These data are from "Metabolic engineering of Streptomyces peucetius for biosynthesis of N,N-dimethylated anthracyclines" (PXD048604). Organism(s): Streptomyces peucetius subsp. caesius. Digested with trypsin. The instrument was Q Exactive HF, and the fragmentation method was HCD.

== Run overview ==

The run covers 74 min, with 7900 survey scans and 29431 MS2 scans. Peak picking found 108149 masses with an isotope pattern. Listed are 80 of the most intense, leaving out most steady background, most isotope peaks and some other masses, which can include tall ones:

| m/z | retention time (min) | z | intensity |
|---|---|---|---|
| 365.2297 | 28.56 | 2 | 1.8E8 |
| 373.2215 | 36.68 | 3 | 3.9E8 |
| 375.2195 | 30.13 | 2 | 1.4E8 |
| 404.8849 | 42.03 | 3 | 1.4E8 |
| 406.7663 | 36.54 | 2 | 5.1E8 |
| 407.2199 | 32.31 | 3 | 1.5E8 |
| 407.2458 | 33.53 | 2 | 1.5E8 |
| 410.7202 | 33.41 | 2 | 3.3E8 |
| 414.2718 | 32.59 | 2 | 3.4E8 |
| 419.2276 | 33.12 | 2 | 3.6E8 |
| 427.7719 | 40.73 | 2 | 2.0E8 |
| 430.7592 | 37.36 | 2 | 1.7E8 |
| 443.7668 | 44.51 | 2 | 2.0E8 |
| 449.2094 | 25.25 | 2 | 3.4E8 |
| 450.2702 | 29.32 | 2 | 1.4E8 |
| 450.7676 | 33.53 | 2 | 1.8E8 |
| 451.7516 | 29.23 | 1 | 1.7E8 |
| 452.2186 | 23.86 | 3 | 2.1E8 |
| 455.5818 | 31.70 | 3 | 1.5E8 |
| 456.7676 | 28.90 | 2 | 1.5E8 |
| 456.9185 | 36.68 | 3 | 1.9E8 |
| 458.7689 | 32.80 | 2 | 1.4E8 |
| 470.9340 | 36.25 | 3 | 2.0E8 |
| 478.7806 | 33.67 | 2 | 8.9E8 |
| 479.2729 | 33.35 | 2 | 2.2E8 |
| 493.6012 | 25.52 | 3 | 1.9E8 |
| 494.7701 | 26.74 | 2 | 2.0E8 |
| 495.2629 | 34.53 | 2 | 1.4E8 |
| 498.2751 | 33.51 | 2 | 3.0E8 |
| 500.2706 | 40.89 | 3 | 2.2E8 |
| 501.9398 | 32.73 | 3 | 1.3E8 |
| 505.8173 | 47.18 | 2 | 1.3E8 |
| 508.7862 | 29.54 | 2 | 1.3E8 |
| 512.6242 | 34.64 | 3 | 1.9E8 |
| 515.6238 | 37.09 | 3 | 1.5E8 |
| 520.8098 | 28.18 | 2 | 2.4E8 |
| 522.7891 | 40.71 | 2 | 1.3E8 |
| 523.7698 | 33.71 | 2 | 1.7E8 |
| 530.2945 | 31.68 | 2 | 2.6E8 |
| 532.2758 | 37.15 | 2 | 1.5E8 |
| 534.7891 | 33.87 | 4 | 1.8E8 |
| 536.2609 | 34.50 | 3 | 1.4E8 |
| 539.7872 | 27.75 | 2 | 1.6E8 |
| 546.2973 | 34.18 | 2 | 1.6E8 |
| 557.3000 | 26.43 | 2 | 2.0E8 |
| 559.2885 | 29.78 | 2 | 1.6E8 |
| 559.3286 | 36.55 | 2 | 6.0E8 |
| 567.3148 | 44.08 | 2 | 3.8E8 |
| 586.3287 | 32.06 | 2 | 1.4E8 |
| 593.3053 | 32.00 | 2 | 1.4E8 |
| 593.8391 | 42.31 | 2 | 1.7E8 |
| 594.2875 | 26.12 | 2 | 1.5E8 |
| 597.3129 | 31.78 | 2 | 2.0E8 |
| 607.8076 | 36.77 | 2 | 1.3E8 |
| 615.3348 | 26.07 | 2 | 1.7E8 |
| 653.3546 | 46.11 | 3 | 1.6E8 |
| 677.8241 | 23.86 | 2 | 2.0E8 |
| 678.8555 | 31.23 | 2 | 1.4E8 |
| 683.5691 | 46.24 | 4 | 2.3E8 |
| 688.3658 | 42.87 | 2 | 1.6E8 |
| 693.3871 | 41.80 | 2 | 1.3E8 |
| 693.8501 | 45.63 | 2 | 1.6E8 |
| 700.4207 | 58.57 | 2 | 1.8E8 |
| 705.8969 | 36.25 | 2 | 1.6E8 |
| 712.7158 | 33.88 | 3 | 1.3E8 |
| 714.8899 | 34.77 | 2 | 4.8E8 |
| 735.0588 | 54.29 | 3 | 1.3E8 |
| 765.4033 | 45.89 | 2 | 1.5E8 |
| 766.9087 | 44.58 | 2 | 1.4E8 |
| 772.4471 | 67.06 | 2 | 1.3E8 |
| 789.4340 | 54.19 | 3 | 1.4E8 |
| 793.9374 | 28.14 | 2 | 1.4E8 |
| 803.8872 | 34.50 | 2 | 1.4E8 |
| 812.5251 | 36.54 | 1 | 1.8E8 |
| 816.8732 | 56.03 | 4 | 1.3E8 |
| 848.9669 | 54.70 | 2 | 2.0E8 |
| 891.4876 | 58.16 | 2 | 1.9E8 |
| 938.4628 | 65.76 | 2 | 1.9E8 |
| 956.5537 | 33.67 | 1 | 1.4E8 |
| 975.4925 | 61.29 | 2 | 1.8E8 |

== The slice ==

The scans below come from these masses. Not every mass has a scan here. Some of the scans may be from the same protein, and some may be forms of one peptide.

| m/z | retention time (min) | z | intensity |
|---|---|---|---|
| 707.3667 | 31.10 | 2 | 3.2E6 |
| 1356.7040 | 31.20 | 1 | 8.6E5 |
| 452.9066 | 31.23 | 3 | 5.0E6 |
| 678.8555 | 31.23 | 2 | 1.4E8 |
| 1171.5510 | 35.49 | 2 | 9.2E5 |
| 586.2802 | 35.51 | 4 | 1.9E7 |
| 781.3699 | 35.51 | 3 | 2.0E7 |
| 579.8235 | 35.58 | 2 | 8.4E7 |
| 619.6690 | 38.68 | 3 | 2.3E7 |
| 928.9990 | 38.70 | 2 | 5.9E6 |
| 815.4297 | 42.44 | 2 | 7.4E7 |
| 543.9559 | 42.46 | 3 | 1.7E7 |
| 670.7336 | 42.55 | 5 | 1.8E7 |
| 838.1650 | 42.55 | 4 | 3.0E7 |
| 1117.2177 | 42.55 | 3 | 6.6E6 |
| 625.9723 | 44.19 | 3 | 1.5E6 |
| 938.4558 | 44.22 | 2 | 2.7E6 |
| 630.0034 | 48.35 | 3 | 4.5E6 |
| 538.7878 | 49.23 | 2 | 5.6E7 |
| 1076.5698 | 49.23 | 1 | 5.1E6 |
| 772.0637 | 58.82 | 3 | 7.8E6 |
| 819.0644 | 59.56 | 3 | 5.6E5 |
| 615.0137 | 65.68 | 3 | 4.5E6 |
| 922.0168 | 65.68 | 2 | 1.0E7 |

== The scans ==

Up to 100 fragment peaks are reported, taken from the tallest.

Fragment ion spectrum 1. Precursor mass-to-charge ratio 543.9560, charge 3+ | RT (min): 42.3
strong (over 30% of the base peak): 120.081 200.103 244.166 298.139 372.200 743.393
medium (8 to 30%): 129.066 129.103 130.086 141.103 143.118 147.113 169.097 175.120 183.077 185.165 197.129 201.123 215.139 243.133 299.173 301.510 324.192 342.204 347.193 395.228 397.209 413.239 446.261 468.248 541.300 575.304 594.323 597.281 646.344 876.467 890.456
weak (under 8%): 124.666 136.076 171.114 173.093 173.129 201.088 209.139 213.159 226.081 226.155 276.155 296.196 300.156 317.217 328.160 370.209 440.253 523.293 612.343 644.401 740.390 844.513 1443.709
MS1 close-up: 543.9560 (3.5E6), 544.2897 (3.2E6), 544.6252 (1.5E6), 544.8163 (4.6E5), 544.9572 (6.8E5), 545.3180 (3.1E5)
Fragment ions: y1+ = 147.113; y2+ = 276.155; y3+ = 347.193; y4+ = 446.261; y5+ = 575.304; y6+ = 646.344; y7+ = 743.393; y7++ = 372.200; y8+ = 890.456; b2+ = 243.133; b3+ = 342.204; b4+ = 413.239; b5+ = 541.300; b6+ = 612.343; b7+ = 740.390; y1-H2O+ = 129.103; y1-NH3+ = 130.086; b3-H2O+ = 324.192; b4-H2O+ = 395.228; b5-H2O+ = 523.293; b6-H2O+ = 594.323; a2+ = 215.139; int. PA-CO = 141.103; int. VA-CO = 143.118; int. PA = 169.097; int. VA = 171.114; int. AE-CO = 173.093; int. AE-H2O = 183.077; int. IV-CO = 185.165; int. AQ = 200.103; int. AE = 201.088; int. IV = 213.159; int. PAE = 298.139; int. VAQ = 299.173; int. AEV = 300.156; int. QAQ = 328.160; int. VAQA = 370.209; int. PAEV = 397.209; int. PAEVA = 468.248; imm(F) = 120.081
Best hit: EIVAQAQFPAEVAEK (prob. 99%)
From: Succinate--CoA ligase [ADP-forming] subunit beta (sucC, A0ABY6IA98)

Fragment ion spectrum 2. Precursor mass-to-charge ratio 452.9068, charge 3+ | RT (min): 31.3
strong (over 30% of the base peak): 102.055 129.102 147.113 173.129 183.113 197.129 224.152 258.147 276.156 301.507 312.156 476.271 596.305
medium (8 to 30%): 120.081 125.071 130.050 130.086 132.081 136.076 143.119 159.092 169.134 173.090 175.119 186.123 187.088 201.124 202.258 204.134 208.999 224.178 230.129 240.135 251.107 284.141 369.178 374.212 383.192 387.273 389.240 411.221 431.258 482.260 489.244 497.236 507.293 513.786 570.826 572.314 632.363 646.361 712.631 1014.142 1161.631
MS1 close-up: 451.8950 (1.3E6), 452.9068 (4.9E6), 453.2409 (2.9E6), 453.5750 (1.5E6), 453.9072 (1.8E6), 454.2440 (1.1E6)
Fragment ions: y1+ = 147.113; y2+ = 276.156; y3+ = 389.240; y4+ = 476.271; y6+ = 632.363; b2+ = 197.129; b4+ = 411.221; b5+ = 482.260; b6+ = 596.305; y1-H2O+ = 129.102; y1-NH3+ = 130.086; y2-H2O+ = 258.147; y4-NH3++ = 230.129; a2+ = 169.134; int. PVD = 312.156; int. PVDA = 383.192; int. PVDAN = 497.236; imm(E) = 102.055
Best hit: VPVDANEGVSIEK (prob. 99%)
From: Succinate--CoA ligase [ADP-forming] subunit beta (sucC, A0ABY6IA98)

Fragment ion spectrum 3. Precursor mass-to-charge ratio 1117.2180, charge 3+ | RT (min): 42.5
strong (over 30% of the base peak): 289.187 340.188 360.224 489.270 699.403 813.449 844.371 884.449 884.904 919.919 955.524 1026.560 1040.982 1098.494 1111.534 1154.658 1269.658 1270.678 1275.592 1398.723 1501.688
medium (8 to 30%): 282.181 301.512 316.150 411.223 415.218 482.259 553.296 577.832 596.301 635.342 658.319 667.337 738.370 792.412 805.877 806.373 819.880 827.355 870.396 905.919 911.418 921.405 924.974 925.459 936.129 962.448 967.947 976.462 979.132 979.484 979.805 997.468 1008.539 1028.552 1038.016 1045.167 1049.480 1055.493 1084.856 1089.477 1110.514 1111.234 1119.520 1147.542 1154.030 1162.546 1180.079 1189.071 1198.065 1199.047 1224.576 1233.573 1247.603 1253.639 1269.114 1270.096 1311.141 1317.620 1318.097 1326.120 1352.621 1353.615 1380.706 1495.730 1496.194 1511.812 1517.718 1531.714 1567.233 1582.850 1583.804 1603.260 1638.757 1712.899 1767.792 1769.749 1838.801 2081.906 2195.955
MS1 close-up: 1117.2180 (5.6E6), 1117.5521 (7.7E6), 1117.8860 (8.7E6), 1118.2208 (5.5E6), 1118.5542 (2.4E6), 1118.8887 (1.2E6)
Fragment ions: y3+ = 289.187; y4+ = 360.224; y5+ = 489.270; y7+ = 699.403; y8+ = 813.449; y10+ = 955.524; y11+ = 1026.560; y12+ = 1154.658; y12++ = 577.832; y13++ = 635.342; y14+ = 1398.723; y15+ = 1511.812; y16+ = 1582.850; y18++ = 924.974; y20++ = 1038.016; y23++ = 1253.639; y24++ = 1311.141; b4+ = 415.218; b8+ = 844.371; b10+ = 1147.542; b11+ = 1275.592; b13+ = 1501.688; b14+ = 1638.757; b14++ = 819.880; b15+ = 1767.792; b16++ = 919.919; b17++ = 976.462; b18++ = 1040.982; b19+ = 2195.955; b19++ = 1098.494; b20++ = 1162.546; b21++ = 1198.065; b22++ = 1233.573; b23++ = 1269.114; b24++ = 1326.120; b27++ = 1495.730; y11-H2O+ = 1008.539; y14-H2O+ = 1380.706; b3-H2O+ = 282.181; b8-NH3+ = 827.355; b16-NH3++ = 911.418; b17-NH3++ = 967.947; b19-H2O++ = 1089.477; b20-NH3++ = 1154.030; b21-H2O++ = 1189.071; b22-H2O++ = 1224.576; b24-NH3++ = 1317.620; a11+ = 1247.603; prec-NH3+++ = 1111.534; int. SLD = 316.150; int. PLE = 340.188; int. PLEA = 411.223; int. PLEAA = 482.259; int. PLEAAA = 553.296
Best hit: VSLDENADFRQPEHEALEDKAAANPLEAAAK (prob. 99%)
From: Succinate--CoA ligase [ADP-forming] subunit beta (sucC, A0ABY6IA98)

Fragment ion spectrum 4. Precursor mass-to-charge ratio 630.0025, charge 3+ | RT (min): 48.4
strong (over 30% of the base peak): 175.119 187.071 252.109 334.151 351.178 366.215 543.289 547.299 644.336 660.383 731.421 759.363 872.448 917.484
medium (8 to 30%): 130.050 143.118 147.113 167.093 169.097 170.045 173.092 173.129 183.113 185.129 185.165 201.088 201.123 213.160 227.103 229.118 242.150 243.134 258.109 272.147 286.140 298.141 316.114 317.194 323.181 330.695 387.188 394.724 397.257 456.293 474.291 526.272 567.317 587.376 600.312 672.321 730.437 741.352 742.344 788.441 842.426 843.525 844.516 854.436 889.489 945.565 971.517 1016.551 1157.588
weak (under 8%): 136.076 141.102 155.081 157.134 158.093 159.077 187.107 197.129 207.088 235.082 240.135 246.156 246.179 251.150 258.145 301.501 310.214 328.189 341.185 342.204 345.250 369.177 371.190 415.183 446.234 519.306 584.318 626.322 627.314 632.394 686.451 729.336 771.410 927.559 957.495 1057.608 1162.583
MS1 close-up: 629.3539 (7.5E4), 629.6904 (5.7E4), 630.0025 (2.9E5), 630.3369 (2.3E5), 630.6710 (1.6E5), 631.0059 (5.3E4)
Fragment ions: y1+ = 175.119; y2+ = 246.156; y3+ = 317.194; y4+ = 446.234; y5+ = 543.289; y5++ = 272.147; y6+ = 644.336; y7+ = 759.363; y8+ = 872.448; y9+ = 971.517; y11+ = 1157.588; b2+ = 252.109; b3+ = 351.178; b5+ = 547.299; b6+ = 660.383; b6++ = 330.695; b7+ = 731.421; b7++ = 366.215; b8+ = 788.441; b8++ = 394.724; b9+ = 917.484; b10+ = 1016.551; y1-NH3+ = 158.093; y6-H2O+ = 626.322; y6-NH3+ = 627.314; y7-H2O+ = 741.352; y7-NH3+ = 742.344; y8-H2O+ = 854.436; a1+ = 167.093; a3+ = 323.181; a5+ = 519.306; a9+ = 889.489; int. LA-CO = 157.134; int. GE-CO = 159.077; int. EA-CO = 173.092; int. LA = 185.129; int. VL-CO = 185.165; int. GE = 187.071; int. VP = 197.129; int. EA = 201.088; int. EV-CO = 201.123; int. VL = 213.160; int. PE = 227.103; int. EV = 229.118; int. LAG = 242.150; int. AGE = 258.109; int. GEV = 286.140; int. PEA = 298.141; int. PVL = 310.214; int. VID = 328.189; int. EVI = 342.204; int. PEAA = 369.177; int. LAGE = 371.190; int. PVLAGE = 567.317
Best hit: [Carbamidomethyl]-HGVPVLAGEVIDTPEAAR (prob. 40%) or H[Carbamidomethyl]GVPVLAGEVIDTPEAAR (prob. 30%) or another sequence or form (prob. 30%)
From: Succinate--CoA ligase [ADP-forming] subunit beta (sucC, A0ABY6IA98), if the peptide is right

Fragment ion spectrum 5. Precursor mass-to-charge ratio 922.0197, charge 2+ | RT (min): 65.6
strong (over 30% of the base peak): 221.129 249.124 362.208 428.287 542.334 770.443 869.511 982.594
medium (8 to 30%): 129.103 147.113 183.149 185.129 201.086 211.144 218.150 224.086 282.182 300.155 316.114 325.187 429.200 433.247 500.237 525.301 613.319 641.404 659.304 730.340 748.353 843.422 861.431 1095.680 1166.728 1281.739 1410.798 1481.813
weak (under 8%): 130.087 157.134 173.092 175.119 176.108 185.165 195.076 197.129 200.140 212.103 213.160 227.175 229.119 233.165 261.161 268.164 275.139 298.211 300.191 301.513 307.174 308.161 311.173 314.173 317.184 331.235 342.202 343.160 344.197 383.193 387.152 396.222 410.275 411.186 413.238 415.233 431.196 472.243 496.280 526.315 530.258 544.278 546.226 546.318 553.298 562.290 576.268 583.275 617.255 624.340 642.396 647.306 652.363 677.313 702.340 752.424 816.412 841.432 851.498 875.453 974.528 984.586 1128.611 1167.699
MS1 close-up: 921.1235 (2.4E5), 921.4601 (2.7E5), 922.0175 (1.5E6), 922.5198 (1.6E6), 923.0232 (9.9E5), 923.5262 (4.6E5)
Fragment ions: y1+ = 147.113; y2+ = 218.150; y3+ = 331.235; y4+ = 428.287; y5+ = 542.334; y6+ = 641.404; y7+ = 770.443; y8+ = 869.511; y9+ = 982.594; y10+ = 1095.680; y11+ = 1166.728; y12+ = 1281.739; y13+ = 1410.798; y14+ = 1481.813; b2+ = 249.124; b3+ = 362.208; b4+ = 433.247; b5+ = 562.290; b6+ = 677.313; b7+ = 748.353; b8+ = 861.431; b9+ = 974.528; y1-H2O+ = 129.103; y1-NH3+ = 130.087; y2-H2O+ = 200.140; y4-H2O+ = 410.275; y5-NH3+ = 525.301; y7-H2O+ = 752.424; y8-H2O+ = 851.498; b3-H2O+ = 344.197; b4-H2O+ = 415.233; b5-H2O+ = 544.278; b6-H2O+ = 659.304; b7-H2O+ = 730.340; b8-H2O+ = 843.422; a2+ = 221.129; int. IA-CO = 157.134; int. AE-CO = 173.092; int. PL-CO = 183.149; int. IA = 185.129; int. LV-CO = 185.165; int. AE = 201.086; int. PL = 211.144; int. NP = 212.103; int. LV = 213.160; int. LL = 227.175; int. VE = 229.119; int. FI-CO = 233.165; int. FI = 261.161; int. PLA = 282.182; int. ALL = 298.211; int. DAL = 300.155; int. VNP = 311.173; int. IAE = 314.173; int. AED = 316.114; int. NPL = 325.187; int. LVE = 342.202; int. EVN = 343.160; int. AEDA = 387.152; int. NPLA = 396.222; int. DALL = 413.238; int. IAED = 429.200
Best hit: TFIAEDALLVEVNPLAK (prob. 99%)
From: Succinate--CoA ligase [ADP-forming] subunit beta (sucC, A0ABY6IA98)

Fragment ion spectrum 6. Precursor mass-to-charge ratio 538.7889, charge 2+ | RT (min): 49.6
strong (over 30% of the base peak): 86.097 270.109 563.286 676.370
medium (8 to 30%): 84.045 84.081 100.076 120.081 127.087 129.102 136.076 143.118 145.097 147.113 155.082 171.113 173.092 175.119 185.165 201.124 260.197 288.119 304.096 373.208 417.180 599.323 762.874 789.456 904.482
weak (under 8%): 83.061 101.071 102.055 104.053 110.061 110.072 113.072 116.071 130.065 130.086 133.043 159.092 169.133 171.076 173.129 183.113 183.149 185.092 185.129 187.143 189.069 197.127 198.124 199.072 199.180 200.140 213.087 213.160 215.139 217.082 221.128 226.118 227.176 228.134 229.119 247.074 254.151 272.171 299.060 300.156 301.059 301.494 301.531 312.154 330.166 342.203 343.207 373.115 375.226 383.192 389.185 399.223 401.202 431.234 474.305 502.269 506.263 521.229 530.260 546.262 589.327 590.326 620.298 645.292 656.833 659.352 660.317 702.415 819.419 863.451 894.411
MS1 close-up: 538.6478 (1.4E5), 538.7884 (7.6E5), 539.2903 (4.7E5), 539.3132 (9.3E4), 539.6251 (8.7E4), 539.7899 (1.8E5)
Fragment ions: y1+ = 147.113; y2+ = 260.197; y3+ = 375.226; y4+ = 506.263; y5+ = 563.286; y6+ = 676.370; y7+ = 789.456; y8+ = 904.482; b2+ = 173.092; b3+ = 288.119; b4+ = 401.202; y1-H2O+ = 129.102; y1-NH3+ = 130.086; y5-NH3+ = 546.262; b2-H2O+ = 155.082; b3-H2O+ = 270.109; b4-H2O+ = 383.192; a2+ = 145.097; a4+ = 373.208; int. LG-CO = 143.118; int. LG = 171.113; int. GM = 189.069; int. TD-H2O = 199.072; int. IL-CO = 199.180; int. DI-CO = 201.124; int. TD = 217.082; int. IL = 227.176; int. DI = 229.119; int. MD = 247.074; int. GMD = 304.096; int. TDI-H2O = 312.154; int. TDI = 330.166; int. DIL = 342.203; int. DILG = 399.223; int. LGMD = 417.180; imm(K-NH3) = 84.081; imm(L/I) = 86.097; imm(M) = 104.053
Best hit: ATDILGMDIK (prob. 99%)
From: Succinate--CoA ligase [ADP-forming] subunit beta (sucC, A0ABY6IA98)

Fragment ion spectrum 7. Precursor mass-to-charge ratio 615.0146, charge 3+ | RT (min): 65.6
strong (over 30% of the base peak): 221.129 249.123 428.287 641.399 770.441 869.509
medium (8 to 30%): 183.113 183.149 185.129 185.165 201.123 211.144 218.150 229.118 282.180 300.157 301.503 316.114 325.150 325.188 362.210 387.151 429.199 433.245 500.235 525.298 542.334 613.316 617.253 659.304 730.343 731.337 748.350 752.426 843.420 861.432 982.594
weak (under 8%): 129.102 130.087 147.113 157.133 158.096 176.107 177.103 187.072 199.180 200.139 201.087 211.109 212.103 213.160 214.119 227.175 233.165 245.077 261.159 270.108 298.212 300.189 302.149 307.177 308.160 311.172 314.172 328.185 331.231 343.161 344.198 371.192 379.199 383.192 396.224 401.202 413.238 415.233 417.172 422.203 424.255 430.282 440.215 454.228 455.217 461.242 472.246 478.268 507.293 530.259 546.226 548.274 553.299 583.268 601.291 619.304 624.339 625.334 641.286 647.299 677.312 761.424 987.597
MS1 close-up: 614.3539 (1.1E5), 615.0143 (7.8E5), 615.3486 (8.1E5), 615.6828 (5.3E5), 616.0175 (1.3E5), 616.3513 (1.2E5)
Same neutral mass as scan 5, at another charge and at about the same time. Recurring here: that scan's y2+, y3+, y4+, y5+, y6+, y7+, y8+ and y9+.
Fragment ions: y1+ = 147.113; y2+ = 218.150; y3+ = 331.231; y4+ = 428.287; y5+ = 542.334; y6+ = 641.399; y7+ = 770.441; y8+ = 869.509; y9+ = 982.594; b2+ = 249.123; b3+ = 362.210; b4+ = 433.245; b6+ = 677.312; b7+ = 748.350; b8+ = 861.432; y1-H2O+ = 129.102; y1-NH3+ = 130.087; y2-H2O+ = 200.139; y2-NH3+ = 201.123; y5-NH3+ = 525.298; y7-H2O+ = 752.426; b3-H2O+ = 344.198; b4-H2O+ = 415.233; b6-H2O+ = 659.304; b7-H2O+ = 730.343; b8-H2O+ = 843.420; a2+ = 221.129; int. IA-CO = 157.133; int. PL-CO = 183.149; int. IA = 185.129; int. LV-CO = 185.165; int. DA = 187.072; int. LL-CO = 199.180; int. AE = 201.087; int. VE-H2O = 211.109; int. PL = 211.144; int. NP = 212.103; int. LV = 213.160; int. VN = 214.119; int. LL = 227.175; int. VE = 229.118; int. FI-CO = 233.165; int. ED = 245.077; int. FI = 261.159; int. PLA = 282.180; int. ALL = 298.212; int. DAL = 300.157; int. VNP = 311.172; int. IAE = 314.172; int. AED = 316.114; int. EVN-H2O = 325.150; int. NPL = 325.188; int. VEV = 328.185; int. EVN = 343.161; int. AEDA = 387.151; int. NPLA = 396.224; int. DALL = 413.238; int. VNPL = 424.255; int. IAED = 429.199; int. EVNP = 440.215; int. FIAE = 461.242
Best hit: TFIAEDALLVEVNPLAK (prob. 99%)
From: Succinate--CoA ligase [ADP-forming] subunit beta (sucC, A0ABY6IA98)

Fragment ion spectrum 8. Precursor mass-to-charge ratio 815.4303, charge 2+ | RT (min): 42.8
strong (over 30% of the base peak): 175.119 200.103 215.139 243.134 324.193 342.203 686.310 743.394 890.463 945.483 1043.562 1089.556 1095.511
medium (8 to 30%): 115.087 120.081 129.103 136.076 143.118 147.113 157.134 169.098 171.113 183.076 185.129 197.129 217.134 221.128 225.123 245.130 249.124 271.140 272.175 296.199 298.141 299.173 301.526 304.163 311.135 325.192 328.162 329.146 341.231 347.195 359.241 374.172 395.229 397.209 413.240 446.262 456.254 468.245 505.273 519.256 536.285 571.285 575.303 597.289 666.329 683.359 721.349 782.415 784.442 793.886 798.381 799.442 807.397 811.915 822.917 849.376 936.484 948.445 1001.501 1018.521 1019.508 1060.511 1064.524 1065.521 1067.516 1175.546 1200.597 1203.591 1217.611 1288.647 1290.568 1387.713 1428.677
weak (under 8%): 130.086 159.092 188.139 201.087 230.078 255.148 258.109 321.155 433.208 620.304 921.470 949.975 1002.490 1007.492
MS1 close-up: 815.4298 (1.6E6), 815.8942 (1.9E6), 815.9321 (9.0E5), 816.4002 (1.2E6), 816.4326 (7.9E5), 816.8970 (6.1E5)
Same neutral mass as scan 1, at another charge and at about the same time. The peaks in common include that scan's b3+, b4+, y1+, y3+, y4+, y5+, y7+ and y8+.
Fragment ions: y1+ = 147.113; y3+ = 347.195; y4+ = 446.262; y5+ = 575.303; y7+ = 743.394; y8+ = 890.463; y9+ = 1018.521; y10+ = 1089.556; y11+ = 1217.611; y12+ = 1288.647; y13+ = 1387.713; b2+ = 243.134; b3+ = 342.203; b4+ = 413.240; y1-H2O+ = 129.103; y1-NH3+ = 130.086; y9-NH3+ = 1001.501; y11-NH3+ = 1200.597; b2-H2O+ = 225.123; b3-H2O+ = 324.193; b4-H2O+ = 395.229; a2+ = 215.139; int. AQA = 271.140; int. PAE = 298.141; int. VAQ = 299.173; int. QAQ = 328.162; int. PAEV = 397.209; int. PAEVA = 468.245; int. PAEVAE = 597.289; imm(F) = 120.081
Best hit: EIVAQAQFPAEVAEK (prob. 99%)
From: Succinate--CoA ligase [ADP-forming] subunit beta (sucC, A0ABY6IA98)
Another precursor seems to contribute: ALRDDDYVFPTYR (2+, m/z 815.89): y1+ = 175.119; b2+ = 185.129; b3+ = 341.231; b4+ = 456.254; y4+ = 536.285; b5+ = 571.285; b6+ = 686.310; y6+ = 782.415; b7+ = 849.376; y7+ = 945.483; b8+ = 948.445; y8+ = 1060.511; b9+ = 1095.511; y10+ = 1290.568

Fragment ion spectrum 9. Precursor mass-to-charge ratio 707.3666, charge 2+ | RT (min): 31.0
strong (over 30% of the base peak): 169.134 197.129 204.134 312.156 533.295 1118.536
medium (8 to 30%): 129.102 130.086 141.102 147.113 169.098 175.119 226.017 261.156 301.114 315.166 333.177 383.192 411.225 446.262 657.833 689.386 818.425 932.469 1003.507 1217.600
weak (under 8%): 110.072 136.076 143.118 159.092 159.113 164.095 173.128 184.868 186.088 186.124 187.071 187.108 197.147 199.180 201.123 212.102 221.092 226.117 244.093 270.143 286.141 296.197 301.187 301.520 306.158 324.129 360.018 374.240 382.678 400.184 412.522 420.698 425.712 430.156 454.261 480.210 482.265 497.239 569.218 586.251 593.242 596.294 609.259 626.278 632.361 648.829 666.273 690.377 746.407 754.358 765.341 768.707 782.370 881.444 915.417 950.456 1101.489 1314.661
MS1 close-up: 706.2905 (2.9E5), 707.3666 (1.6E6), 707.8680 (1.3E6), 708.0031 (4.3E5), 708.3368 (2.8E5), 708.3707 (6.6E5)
Fragment ions: y1+ = 147.113; y2+ = 333.177; y3+ = 446.262; y4+ = 533.295; y5+ = 632.361; y6+ = 689.386; y7+ = 818.425; y8+ = 932.469; y9+ = 1003.507; y10+ = 1118.536; y11+ = 1217.600; y12+ = 1314.661; y12++ = 657.833; b2+ = 197.129; b3+ = 296.197; b4+ = 411.225; b5+ = 482.265; b8+ = 782.370; b9+ = 881.444; y1-H2O+ = 129.102; y1-NH3+ = 130.086; y2-H2O+ = 315.166; y12-H2O++ = 648.829; b8-NH3+ = 765.341; b10-H2O+ = 950.456; a2+ = 169.134; int. VS-CO = 159.113; int. VS-H2O = 169.098; int. SI-CO = 173.128; int. AN = 186.088; int. DA = 187.071; int. VS = 187.108; int. SI = 201.123; int. NE = 244.093; int. VDA = 286.141; int. DAN = 301.114; int. PVD = 312.156; int. PVDA = 383.192; int. VDAN = 400.184; int. DANE = 430.156; int. PVDAN = 497.239; int. PVDANE = 626.278
Best hit: VPVDANEGVSIE[Carbamidomethyl]K (prob. 45%) or VPVDANEGVSIEK[Carbamidomethyl] (prob. 30%) or another sequence or form (prob. 25%)
From: Succinate--CoA ligase [ADP-forming] subunit beta (sucC, A0ABY6IA98), if the peptide is right

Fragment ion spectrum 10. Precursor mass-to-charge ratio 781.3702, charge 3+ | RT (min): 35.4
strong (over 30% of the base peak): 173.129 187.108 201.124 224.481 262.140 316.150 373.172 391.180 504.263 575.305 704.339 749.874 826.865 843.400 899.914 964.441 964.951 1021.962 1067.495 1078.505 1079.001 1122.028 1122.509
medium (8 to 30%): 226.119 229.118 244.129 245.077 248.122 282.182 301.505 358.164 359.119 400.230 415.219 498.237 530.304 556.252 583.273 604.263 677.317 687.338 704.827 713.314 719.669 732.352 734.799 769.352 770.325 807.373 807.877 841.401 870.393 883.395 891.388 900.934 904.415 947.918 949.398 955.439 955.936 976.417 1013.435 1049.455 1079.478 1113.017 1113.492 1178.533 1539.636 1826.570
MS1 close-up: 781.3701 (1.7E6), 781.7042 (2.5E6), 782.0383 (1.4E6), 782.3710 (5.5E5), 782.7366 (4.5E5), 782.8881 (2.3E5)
Relative to scan 3, the neutral mass is about 1007.54 Da lighter. The peaks in common include scan 3's b4+. Moved by the same mass, divided by the ion's charge: that scan's y14+ to 391.180 (y3+ here), y15+ to 504.263 (y4+ here), y16+ to 575.305 (y5+ here), y23++ to 749.874 (y12++ here), y24++ to 807.373 (y13++ here).
Fragment ions: y2+ = 262.140; y3+ = 391.180; y4+ = 504.263; y5+ = 575.305; y6+ = 704.339; y7+ = 841.401; y9+ = 1067.495; y12++ = 749.874; y13++ = 807.373; y15++ = 899.914; y16++ = 964.441; y17++ = 1021.962; y18++ = 1078.505; y19++ = 1122.028; b2+ = 187.108; b4+ = 415.219; y2-H2O+ = 244.129; y3-H2O+ = 373.172; y10-NH3+ = 1178.533; y16-H2O++ = 955.439; y16-NH3++ = 955.936; y17-NH3++ = 1013.435; y19-H2O++ = 1113.017; y19-NH3++ = 1113.492; b3-H2O+ = 282.182; int. SL-CO = 173.129; int. SL = 201.124; int. QP = 226.119; int. LD = 229.118; int. DE = 245.077; int. SLD = 316.150; int. DEN = 359.119; y13++ isotope = 807.877; y16++ isotope = 964.951; y18++ isotope = 1079.001
Best hit: VSLDENADFRQPEHEALEDK (prob. 99%)
From: Succinate--CoA ligase [ADP-forming] subunit beta (sucC, A0ABY6IA98)

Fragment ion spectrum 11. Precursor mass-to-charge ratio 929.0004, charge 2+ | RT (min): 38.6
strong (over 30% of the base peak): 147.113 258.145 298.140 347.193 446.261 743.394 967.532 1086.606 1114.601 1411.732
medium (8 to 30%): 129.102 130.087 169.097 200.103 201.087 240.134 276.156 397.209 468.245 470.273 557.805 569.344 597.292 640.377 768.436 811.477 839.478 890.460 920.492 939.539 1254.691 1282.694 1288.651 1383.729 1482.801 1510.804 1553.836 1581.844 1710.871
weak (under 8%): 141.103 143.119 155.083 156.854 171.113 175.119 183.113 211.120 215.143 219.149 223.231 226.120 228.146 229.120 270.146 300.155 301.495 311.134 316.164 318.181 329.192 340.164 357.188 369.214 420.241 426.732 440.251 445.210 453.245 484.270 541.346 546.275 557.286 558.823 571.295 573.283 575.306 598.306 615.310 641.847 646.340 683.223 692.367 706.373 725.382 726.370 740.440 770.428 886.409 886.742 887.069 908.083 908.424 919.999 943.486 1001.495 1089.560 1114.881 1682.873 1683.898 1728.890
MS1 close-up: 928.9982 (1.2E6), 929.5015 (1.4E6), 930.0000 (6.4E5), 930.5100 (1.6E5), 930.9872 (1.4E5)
Compared with scan 1, the neutral mass is about 227.14 Da heavier. Recurring here: scan 1's y1+, y2+, y3+, y4+, y5+, y6+, y7+ and y8+. Shifted by that mass: scan 1's b2+ to 470.273 (b4+ here), b3+ to 569.344 (b5+ here), b4+ to 640.377 (b6+ here), b5+ to 768.436 (b7+ here), b6+ to 839.478 (b8+ here).
Fragment ions: y1+ = 147.113; y2+ = 276.156; y3+ = 347.193; y4+ = 446.261; y5+ = 575.306; y6+ = 646.340; y7+ = 743.394; y8+ = 890.460; y10+ = 1089.560; y12+ = 1288.651; b2+ = 228.146; b3+ = 357.188; b4+ = 470.273; b5+ = 569.344; b6+ = 640.377; b7+ = 768.436; b8+ = 839.478; b8++ = 420.241; b9+ = 967.532; b9++ = 484.270; b10+ = 1114.601; b10++ = 557.805; b12+ = 1282.694; b12++ = 641.847; b13+ = 1411.732; b13++ = 706.373; b14+ = 1510.804; b15+ = 1581.844; b16+ = 1710.871; y1-H2O+ = 129.102; y1-NH3+ = 130.087; y2-H2O+ = 258.145; y7-H2O+ = 725.382; y7-NH3+ = 726.370; y9-NH3+ = 1001.495; y14-H2O+ = 1482.801; b2-NH3+ = 211.120; b3-NH3+ = 340.164; b4-NH3+ = 453.245; a3+ = 329.192; a5+ = 541.346; a7+ = 740.440; a8+ = 811.477; a9+ = 939.539; a10+ = 1086.606; a12+ = 1254.691; a15+ = 1553.836; prec-H2O++ = 919.999; prec-NH3++ = 920.492; int. PA-CO = 141.103; int. VA-CO = 143.119; int. PA = 169.097; int. VA = 171.113; int. AQ = 200.103; int. AE = 201.087; int. EV = 229.120; int. PAE = 298.140; int. AEV = 300.155; int. FPA = 316.164; int. PAEV = 397.209; int. FPAE = 445.210; int. PAEVA = 468.245; int. PAEVAE = 597.292
Best hit: AREIVAQAQFPAEVAEK (prob. 99%)
From: Succinate--CoA ligase [ADP-forming] subunit beta (sucC, A0ABY6IA98)

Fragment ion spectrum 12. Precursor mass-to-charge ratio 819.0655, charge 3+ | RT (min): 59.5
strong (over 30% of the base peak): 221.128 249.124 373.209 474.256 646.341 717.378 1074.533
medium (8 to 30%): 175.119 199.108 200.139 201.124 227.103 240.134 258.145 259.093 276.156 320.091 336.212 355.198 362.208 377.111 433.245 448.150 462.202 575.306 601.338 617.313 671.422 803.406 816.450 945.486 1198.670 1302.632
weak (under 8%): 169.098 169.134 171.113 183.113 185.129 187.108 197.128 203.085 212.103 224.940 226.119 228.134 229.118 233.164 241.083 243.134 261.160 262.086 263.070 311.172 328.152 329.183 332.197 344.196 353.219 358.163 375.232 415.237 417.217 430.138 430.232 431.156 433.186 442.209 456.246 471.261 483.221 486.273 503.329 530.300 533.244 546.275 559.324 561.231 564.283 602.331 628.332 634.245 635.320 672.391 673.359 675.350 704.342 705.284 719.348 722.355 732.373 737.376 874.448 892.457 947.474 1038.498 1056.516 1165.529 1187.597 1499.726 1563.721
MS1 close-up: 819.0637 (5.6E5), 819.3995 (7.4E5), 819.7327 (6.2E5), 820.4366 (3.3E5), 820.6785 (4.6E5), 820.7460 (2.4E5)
Fragment ions: y2+ = 276.156; y3+ = 373.209; y3++ = 187.108; y4+ = 474.256; y5+ = 575.306; y6+ = 646.341; y7+ = 717.378; y8+ = 816.450; y9+ = 945.486; y10+ = 1074.533; y12+ = 1302.632; y15+ = 1563.721; b2+ = 249.124; b3+ = 362.208; b4+ = 433.245; b5+ = 564.283; b6+ = 635.320; b7+ = 722.355; b9+ = 892.457; y2-H2O+ = 258.145; y3-H2O+ = 355.198; y4-H2O+ = 456.246; y4-NH3++ = 229.118; y6-H2O+ = 628.332; y10-H2O+ = 1056.516; y15-CH4SO+ = 1499.726; b3-H2O+ = 344.196; b4-H2O+ = 415.237; b5-H2O+ = 546.275; b6-H2O+ = 617.313; b7-H2O+ = 704.342; b8-H2O+ = 803.406; b9-H2O+ = 874.448; a2+ = 221.128; int. VA = 171.113; int. LA = 185.129; int. TP = 199.108; int. AM = 203.085; int. PE = 227.103; int. VAG = 228.134; int. FL-CO = 233.164; int. EE-H2O = 241.083; int. IE = 243.134; int. EE = 259.093; int. FL = 261.160; int. GGM[Oxidation] = 262.086; int. M[Oxidation]D = 263.070; int. GM[Oxidation]D = 320.091; int. TPE = 328.152; int. ASVA = 329.183; int. FLA = 332.197; int. DIE = 358.163; int. GGM[Oxidation]D = 377.111
Best hit: TFLAMASVAGGM[Oxidation]DIEEVAATTPEK (prob. 99%)
From: Succinate--CoA ligase [ADP-forming] subunit beta (sucC, A0ABY6IA98)

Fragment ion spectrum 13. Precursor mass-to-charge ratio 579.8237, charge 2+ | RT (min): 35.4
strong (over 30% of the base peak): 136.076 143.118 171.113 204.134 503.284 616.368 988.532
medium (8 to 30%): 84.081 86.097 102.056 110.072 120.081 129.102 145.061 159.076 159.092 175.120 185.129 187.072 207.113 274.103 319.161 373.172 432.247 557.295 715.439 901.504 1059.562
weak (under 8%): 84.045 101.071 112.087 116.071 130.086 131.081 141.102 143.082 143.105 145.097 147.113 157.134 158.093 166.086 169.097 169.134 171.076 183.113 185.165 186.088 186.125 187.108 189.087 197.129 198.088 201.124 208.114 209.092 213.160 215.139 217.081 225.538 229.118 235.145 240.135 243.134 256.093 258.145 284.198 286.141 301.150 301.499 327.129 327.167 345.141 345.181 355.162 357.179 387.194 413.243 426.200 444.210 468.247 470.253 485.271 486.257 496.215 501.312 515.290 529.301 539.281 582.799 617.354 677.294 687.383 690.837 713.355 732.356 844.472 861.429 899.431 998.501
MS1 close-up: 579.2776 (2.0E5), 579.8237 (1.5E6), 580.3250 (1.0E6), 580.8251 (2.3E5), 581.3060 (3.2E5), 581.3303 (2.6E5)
Fragment ions: y1+ = 147.113; y2+ = 204.134; y3+ = 319.161; y4+ = 432.247; y5+ = 503.284; y6+ = 616.368; y7+ = 715.439; y8+ = 844.472; y9+ = 901.504; y10+ = 988.532; y11+ = 1059.562; b2+ = 171.113; b3+ = 258.145; b5+ = 444.210; y1-H2O+ = 129.102; y1-NH3+ = 130.086; y2-H2O+ = 186.125; y2-NH3+ = 187.108; y3-H2O+ = 301.150; y5-H2O+ = 485.271; y5-NH3+ = 486.257; b3-H2O+ = 240.135; b5-H2O+ = 426.200; a2+ = 143.118; int. AS-CO = 131.081; int. SG = 145.061; int. LA-CO = 157.134; int. AS = 159.076; int. LA = 185.129; int. VL-CO = 185.165; int. GE = 187.072; int. EV-CO = 201.124; int. VL = 213.160; int. EV = 229.118; int. SGE-H2O = 256.093; int. SGE = 274.103; int. VLA = 284.198; int. GEV = 286.141; int. ASGE = 345.141; int. ALDG = 357.179; int. SGEV = 373.172; int. EVLA = 413.243; imm(E-H2O) = 84.045; imm(K-NH3) = 84.081; imm(L/I) = 86.097; imm(E) = 102.056
Best hit: VASGEVLALDGK (prob. 50%) or VASGEVIALDGK (prob. 50%)
From: Succinate--CoA ligase [ADP-forming] subunit beta (sucC, A0ABY6IA98)

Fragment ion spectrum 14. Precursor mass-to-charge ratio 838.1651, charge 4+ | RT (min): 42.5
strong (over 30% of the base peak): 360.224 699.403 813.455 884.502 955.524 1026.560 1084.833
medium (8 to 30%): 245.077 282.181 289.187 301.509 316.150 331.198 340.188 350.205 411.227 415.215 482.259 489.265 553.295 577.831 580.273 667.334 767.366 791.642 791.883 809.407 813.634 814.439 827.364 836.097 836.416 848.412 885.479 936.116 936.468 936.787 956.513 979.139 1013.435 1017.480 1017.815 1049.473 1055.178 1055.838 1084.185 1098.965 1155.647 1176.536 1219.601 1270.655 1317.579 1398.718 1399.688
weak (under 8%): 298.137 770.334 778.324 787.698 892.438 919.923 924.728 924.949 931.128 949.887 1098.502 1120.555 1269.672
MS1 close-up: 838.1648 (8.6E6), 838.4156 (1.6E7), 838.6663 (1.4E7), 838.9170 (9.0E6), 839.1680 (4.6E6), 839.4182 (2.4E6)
The same neutral mass as scan 3, in a different charge state and at about the same time. The peaks in common include scan 3's y4+, y5+, y7+, y8+, y10+, y11+, y12++ and y14+.
Fragment ions: y3+ = 289.187; y4+ = 360.224; y5+ = 489.265; y7+ = 699.403; y7++ = 350.205; y8+ = 813.455; y10+ = 955.524; y11+ = 1026.560; y12++ = 577.831; y13+ = 1269.672; y14+ = 1398.718; y23+++ = 836.097; y26+++ = 936.116; y27+++ = 979.139; y28+++ = 1017.480; y29+++ = 1055.178; y29++++ = 791.642; y30+++ = 1084.185; b4+ = 415.215; b16++ = 919.923; b19++ = 1098.502; b3-H2O+ = 282.181; int. DE = 245.077; int. SLD = 316.150; int. PLE = 340.188; int. PLEA = 411.227; int. PLEAA = 482.259; int. PLEAAA = 553.295; y28+++ isotope = 1017.815
Best hit: VSLDENADFRQPEHEALEDKAAANPLEAAAK (prob. 99%)
From: Succinate--CoA ligase [ADP-forming] subunit beta (sucC, A0ABY6IA98)

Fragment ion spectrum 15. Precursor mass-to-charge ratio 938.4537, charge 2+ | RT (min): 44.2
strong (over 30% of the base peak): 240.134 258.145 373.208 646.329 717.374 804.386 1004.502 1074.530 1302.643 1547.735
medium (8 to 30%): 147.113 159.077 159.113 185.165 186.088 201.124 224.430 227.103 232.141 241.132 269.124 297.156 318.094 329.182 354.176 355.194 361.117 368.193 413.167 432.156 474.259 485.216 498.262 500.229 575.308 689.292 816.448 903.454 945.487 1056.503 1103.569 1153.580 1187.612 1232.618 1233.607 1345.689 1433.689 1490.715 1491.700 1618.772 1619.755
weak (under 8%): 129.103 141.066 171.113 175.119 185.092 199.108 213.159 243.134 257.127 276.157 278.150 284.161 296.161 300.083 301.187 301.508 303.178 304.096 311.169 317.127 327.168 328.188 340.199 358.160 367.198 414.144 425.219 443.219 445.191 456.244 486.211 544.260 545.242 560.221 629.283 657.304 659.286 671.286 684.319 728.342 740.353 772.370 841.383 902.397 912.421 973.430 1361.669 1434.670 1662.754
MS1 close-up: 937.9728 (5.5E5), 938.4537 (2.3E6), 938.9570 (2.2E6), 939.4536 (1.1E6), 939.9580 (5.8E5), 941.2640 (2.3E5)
Compared with scan 12, the neutral mass is about 579.28 Da lighter. Recurring here: that scan's y4+, y5+, y6+, y7+, y8+, y9+, y10+ and y12+.
Fragment ions: y1+ = 147.113; y2+ = 276.157; y3+ = 373.208; y4+ = 474.259; y5+ = 575.308; y6+ = 646.329; y7+ = 717.374; y8+ = 816.448; y9+ = 945.487; y10+ = 1074.530; y11+ = 1187.612; y12+ = 1302.643; y13+ = 1433.689; y14+ = 1490.715; y15+ = 1547.735; y16+ = 1618.772; b2+ = 159.077; b3+ = 258.145; b4+ = 329.182; b6+ = 443.219; b8+ = 689.292; y1-H2O+ = 129.103; y3-H2O+ = 355.194; y4-H2O+ = 456.244; y10-H2O+ = 1056.503; b2-H2O+ = 141.066; b3-H2O+ = 240.134; b4-H2O+ = 311.169; b5-H2O+ = 368.193; b6-H2O+ = 425.219; b8-H2O+ = 671.286; a4+ = 301.187; int. VA = 171.113; int. AGG = 186.088; int. TP = 199.108; int. PE = 227.103; int. IE = 243.134; int. GMD = 304.096; int. AGGM = 317.127; int. DIE = 358.160; int. GGMD = 361.117
Best hit: ASVAGGMDIEEVAATTPEK (prob. 99%)
From: Succinate--CoA ligase [ADP-forming] subunit beta (sucC, A0ABY6IA98)

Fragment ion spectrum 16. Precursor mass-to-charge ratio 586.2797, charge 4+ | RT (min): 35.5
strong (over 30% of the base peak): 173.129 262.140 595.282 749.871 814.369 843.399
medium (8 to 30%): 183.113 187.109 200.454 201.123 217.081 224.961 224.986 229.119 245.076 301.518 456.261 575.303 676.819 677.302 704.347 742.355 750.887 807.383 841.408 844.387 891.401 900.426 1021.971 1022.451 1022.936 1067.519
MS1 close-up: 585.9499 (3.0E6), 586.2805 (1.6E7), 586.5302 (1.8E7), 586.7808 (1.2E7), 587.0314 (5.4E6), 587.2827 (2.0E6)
The same neutral mass as scan 10, at another charge and at about the same time. Shared peaks include scan 10's b2+, y2+, y5+, y6+, y7+, y12++ and y13++.
Fragment ions: y2+ = 262.140; y5+ = 575.303; y6+ = 704.347; y7+ = 841.408; y12++ = 749.871; y13++ = 807.383; b2+ = 187.109
Best hit: VSLDENADFRQPEHEALEDK (prob. 90%)
From: Succinate--CoA ligase [ADP-forming] subunit beta (sucC, A0ABY6IA98)

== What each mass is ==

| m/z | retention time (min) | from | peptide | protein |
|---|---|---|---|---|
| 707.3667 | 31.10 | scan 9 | VPVDANEGVSIE[Carbamidomethyl]K (only a guess) | sucC, if the peptide is right |
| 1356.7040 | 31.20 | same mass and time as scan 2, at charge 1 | VPVDANEGVSIEK | sucC |
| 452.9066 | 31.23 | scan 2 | VPVDANEGVSIEK | sucC |
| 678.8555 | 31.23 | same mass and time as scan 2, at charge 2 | VPVDANEGVSIEK | sucC |
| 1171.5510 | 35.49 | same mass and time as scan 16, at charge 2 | VSLDENADFRQPEHEALEDK | sucC |
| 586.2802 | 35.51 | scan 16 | VSLDENADFRQPEHEALEDK | sucC |
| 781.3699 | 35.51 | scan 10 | VSLDENADFRQPEHEALEDK | sucC |
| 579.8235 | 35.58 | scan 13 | VASGEVLALDGK (I or L uncertain) | sucC |
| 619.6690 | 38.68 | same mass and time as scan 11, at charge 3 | AREIVAQAQFPAEVAEK | sucC |
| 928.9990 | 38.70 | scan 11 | AREIVAQAQFPAEVAEK | sucC |
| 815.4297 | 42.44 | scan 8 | EIVAQAQFPAEVAEK | sucC |
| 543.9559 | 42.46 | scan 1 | EIVAQAQFPAEVAEK | sucC |
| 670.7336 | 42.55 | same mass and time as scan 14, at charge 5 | VSLDENADFRQPEHEALEDKAAANPLEAAAK | sucC |
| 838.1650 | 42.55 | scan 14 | VSLDENADFRQPEHEALEDKAAANPLEAAAK | sucC |
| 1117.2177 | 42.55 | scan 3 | VSLDENADFRQPEHEALEDKAAANPLEAAAK | sucC |
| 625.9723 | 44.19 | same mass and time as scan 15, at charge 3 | ASVAGGMDIEEVAATTPEK | sucC |
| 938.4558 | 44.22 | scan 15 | ASVAGGMDIEEVAATTPEK | sucC |
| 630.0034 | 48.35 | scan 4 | [Carbamidomethyl]-HGVPVLAGEVIDTPEAAR (only a guess) | sucC, if the peptide is right |
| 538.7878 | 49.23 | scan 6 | ATDILGMDIK | sucC |
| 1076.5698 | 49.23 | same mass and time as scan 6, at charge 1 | ATDILGMDIK | sucC |
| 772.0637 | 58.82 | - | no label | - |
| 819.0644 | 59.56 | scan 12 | TFLAMASVAGGM[Oxidation]DIEEVAATTPEK | sucC |
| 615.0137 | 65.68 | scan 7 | TFIAEDALLVEVNPLAK | sucC |
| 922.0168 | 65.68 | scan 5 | TFIAEDALLVEVNPLAK | sucC |

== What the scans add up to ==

- Scans 1, 2, 3, 5, 6, 7, 8, 10, 11, 12, 13, 14, 15 and 16: 10 peptides of Succinate--CoA ligase [ADP-forming] subunit beta (sucC, A0ABY6IA98). These scans cover residues 72-81, 113-136, 140-169 and 180-239 of its 393 residues. Scans 4 and 9 may belong here too.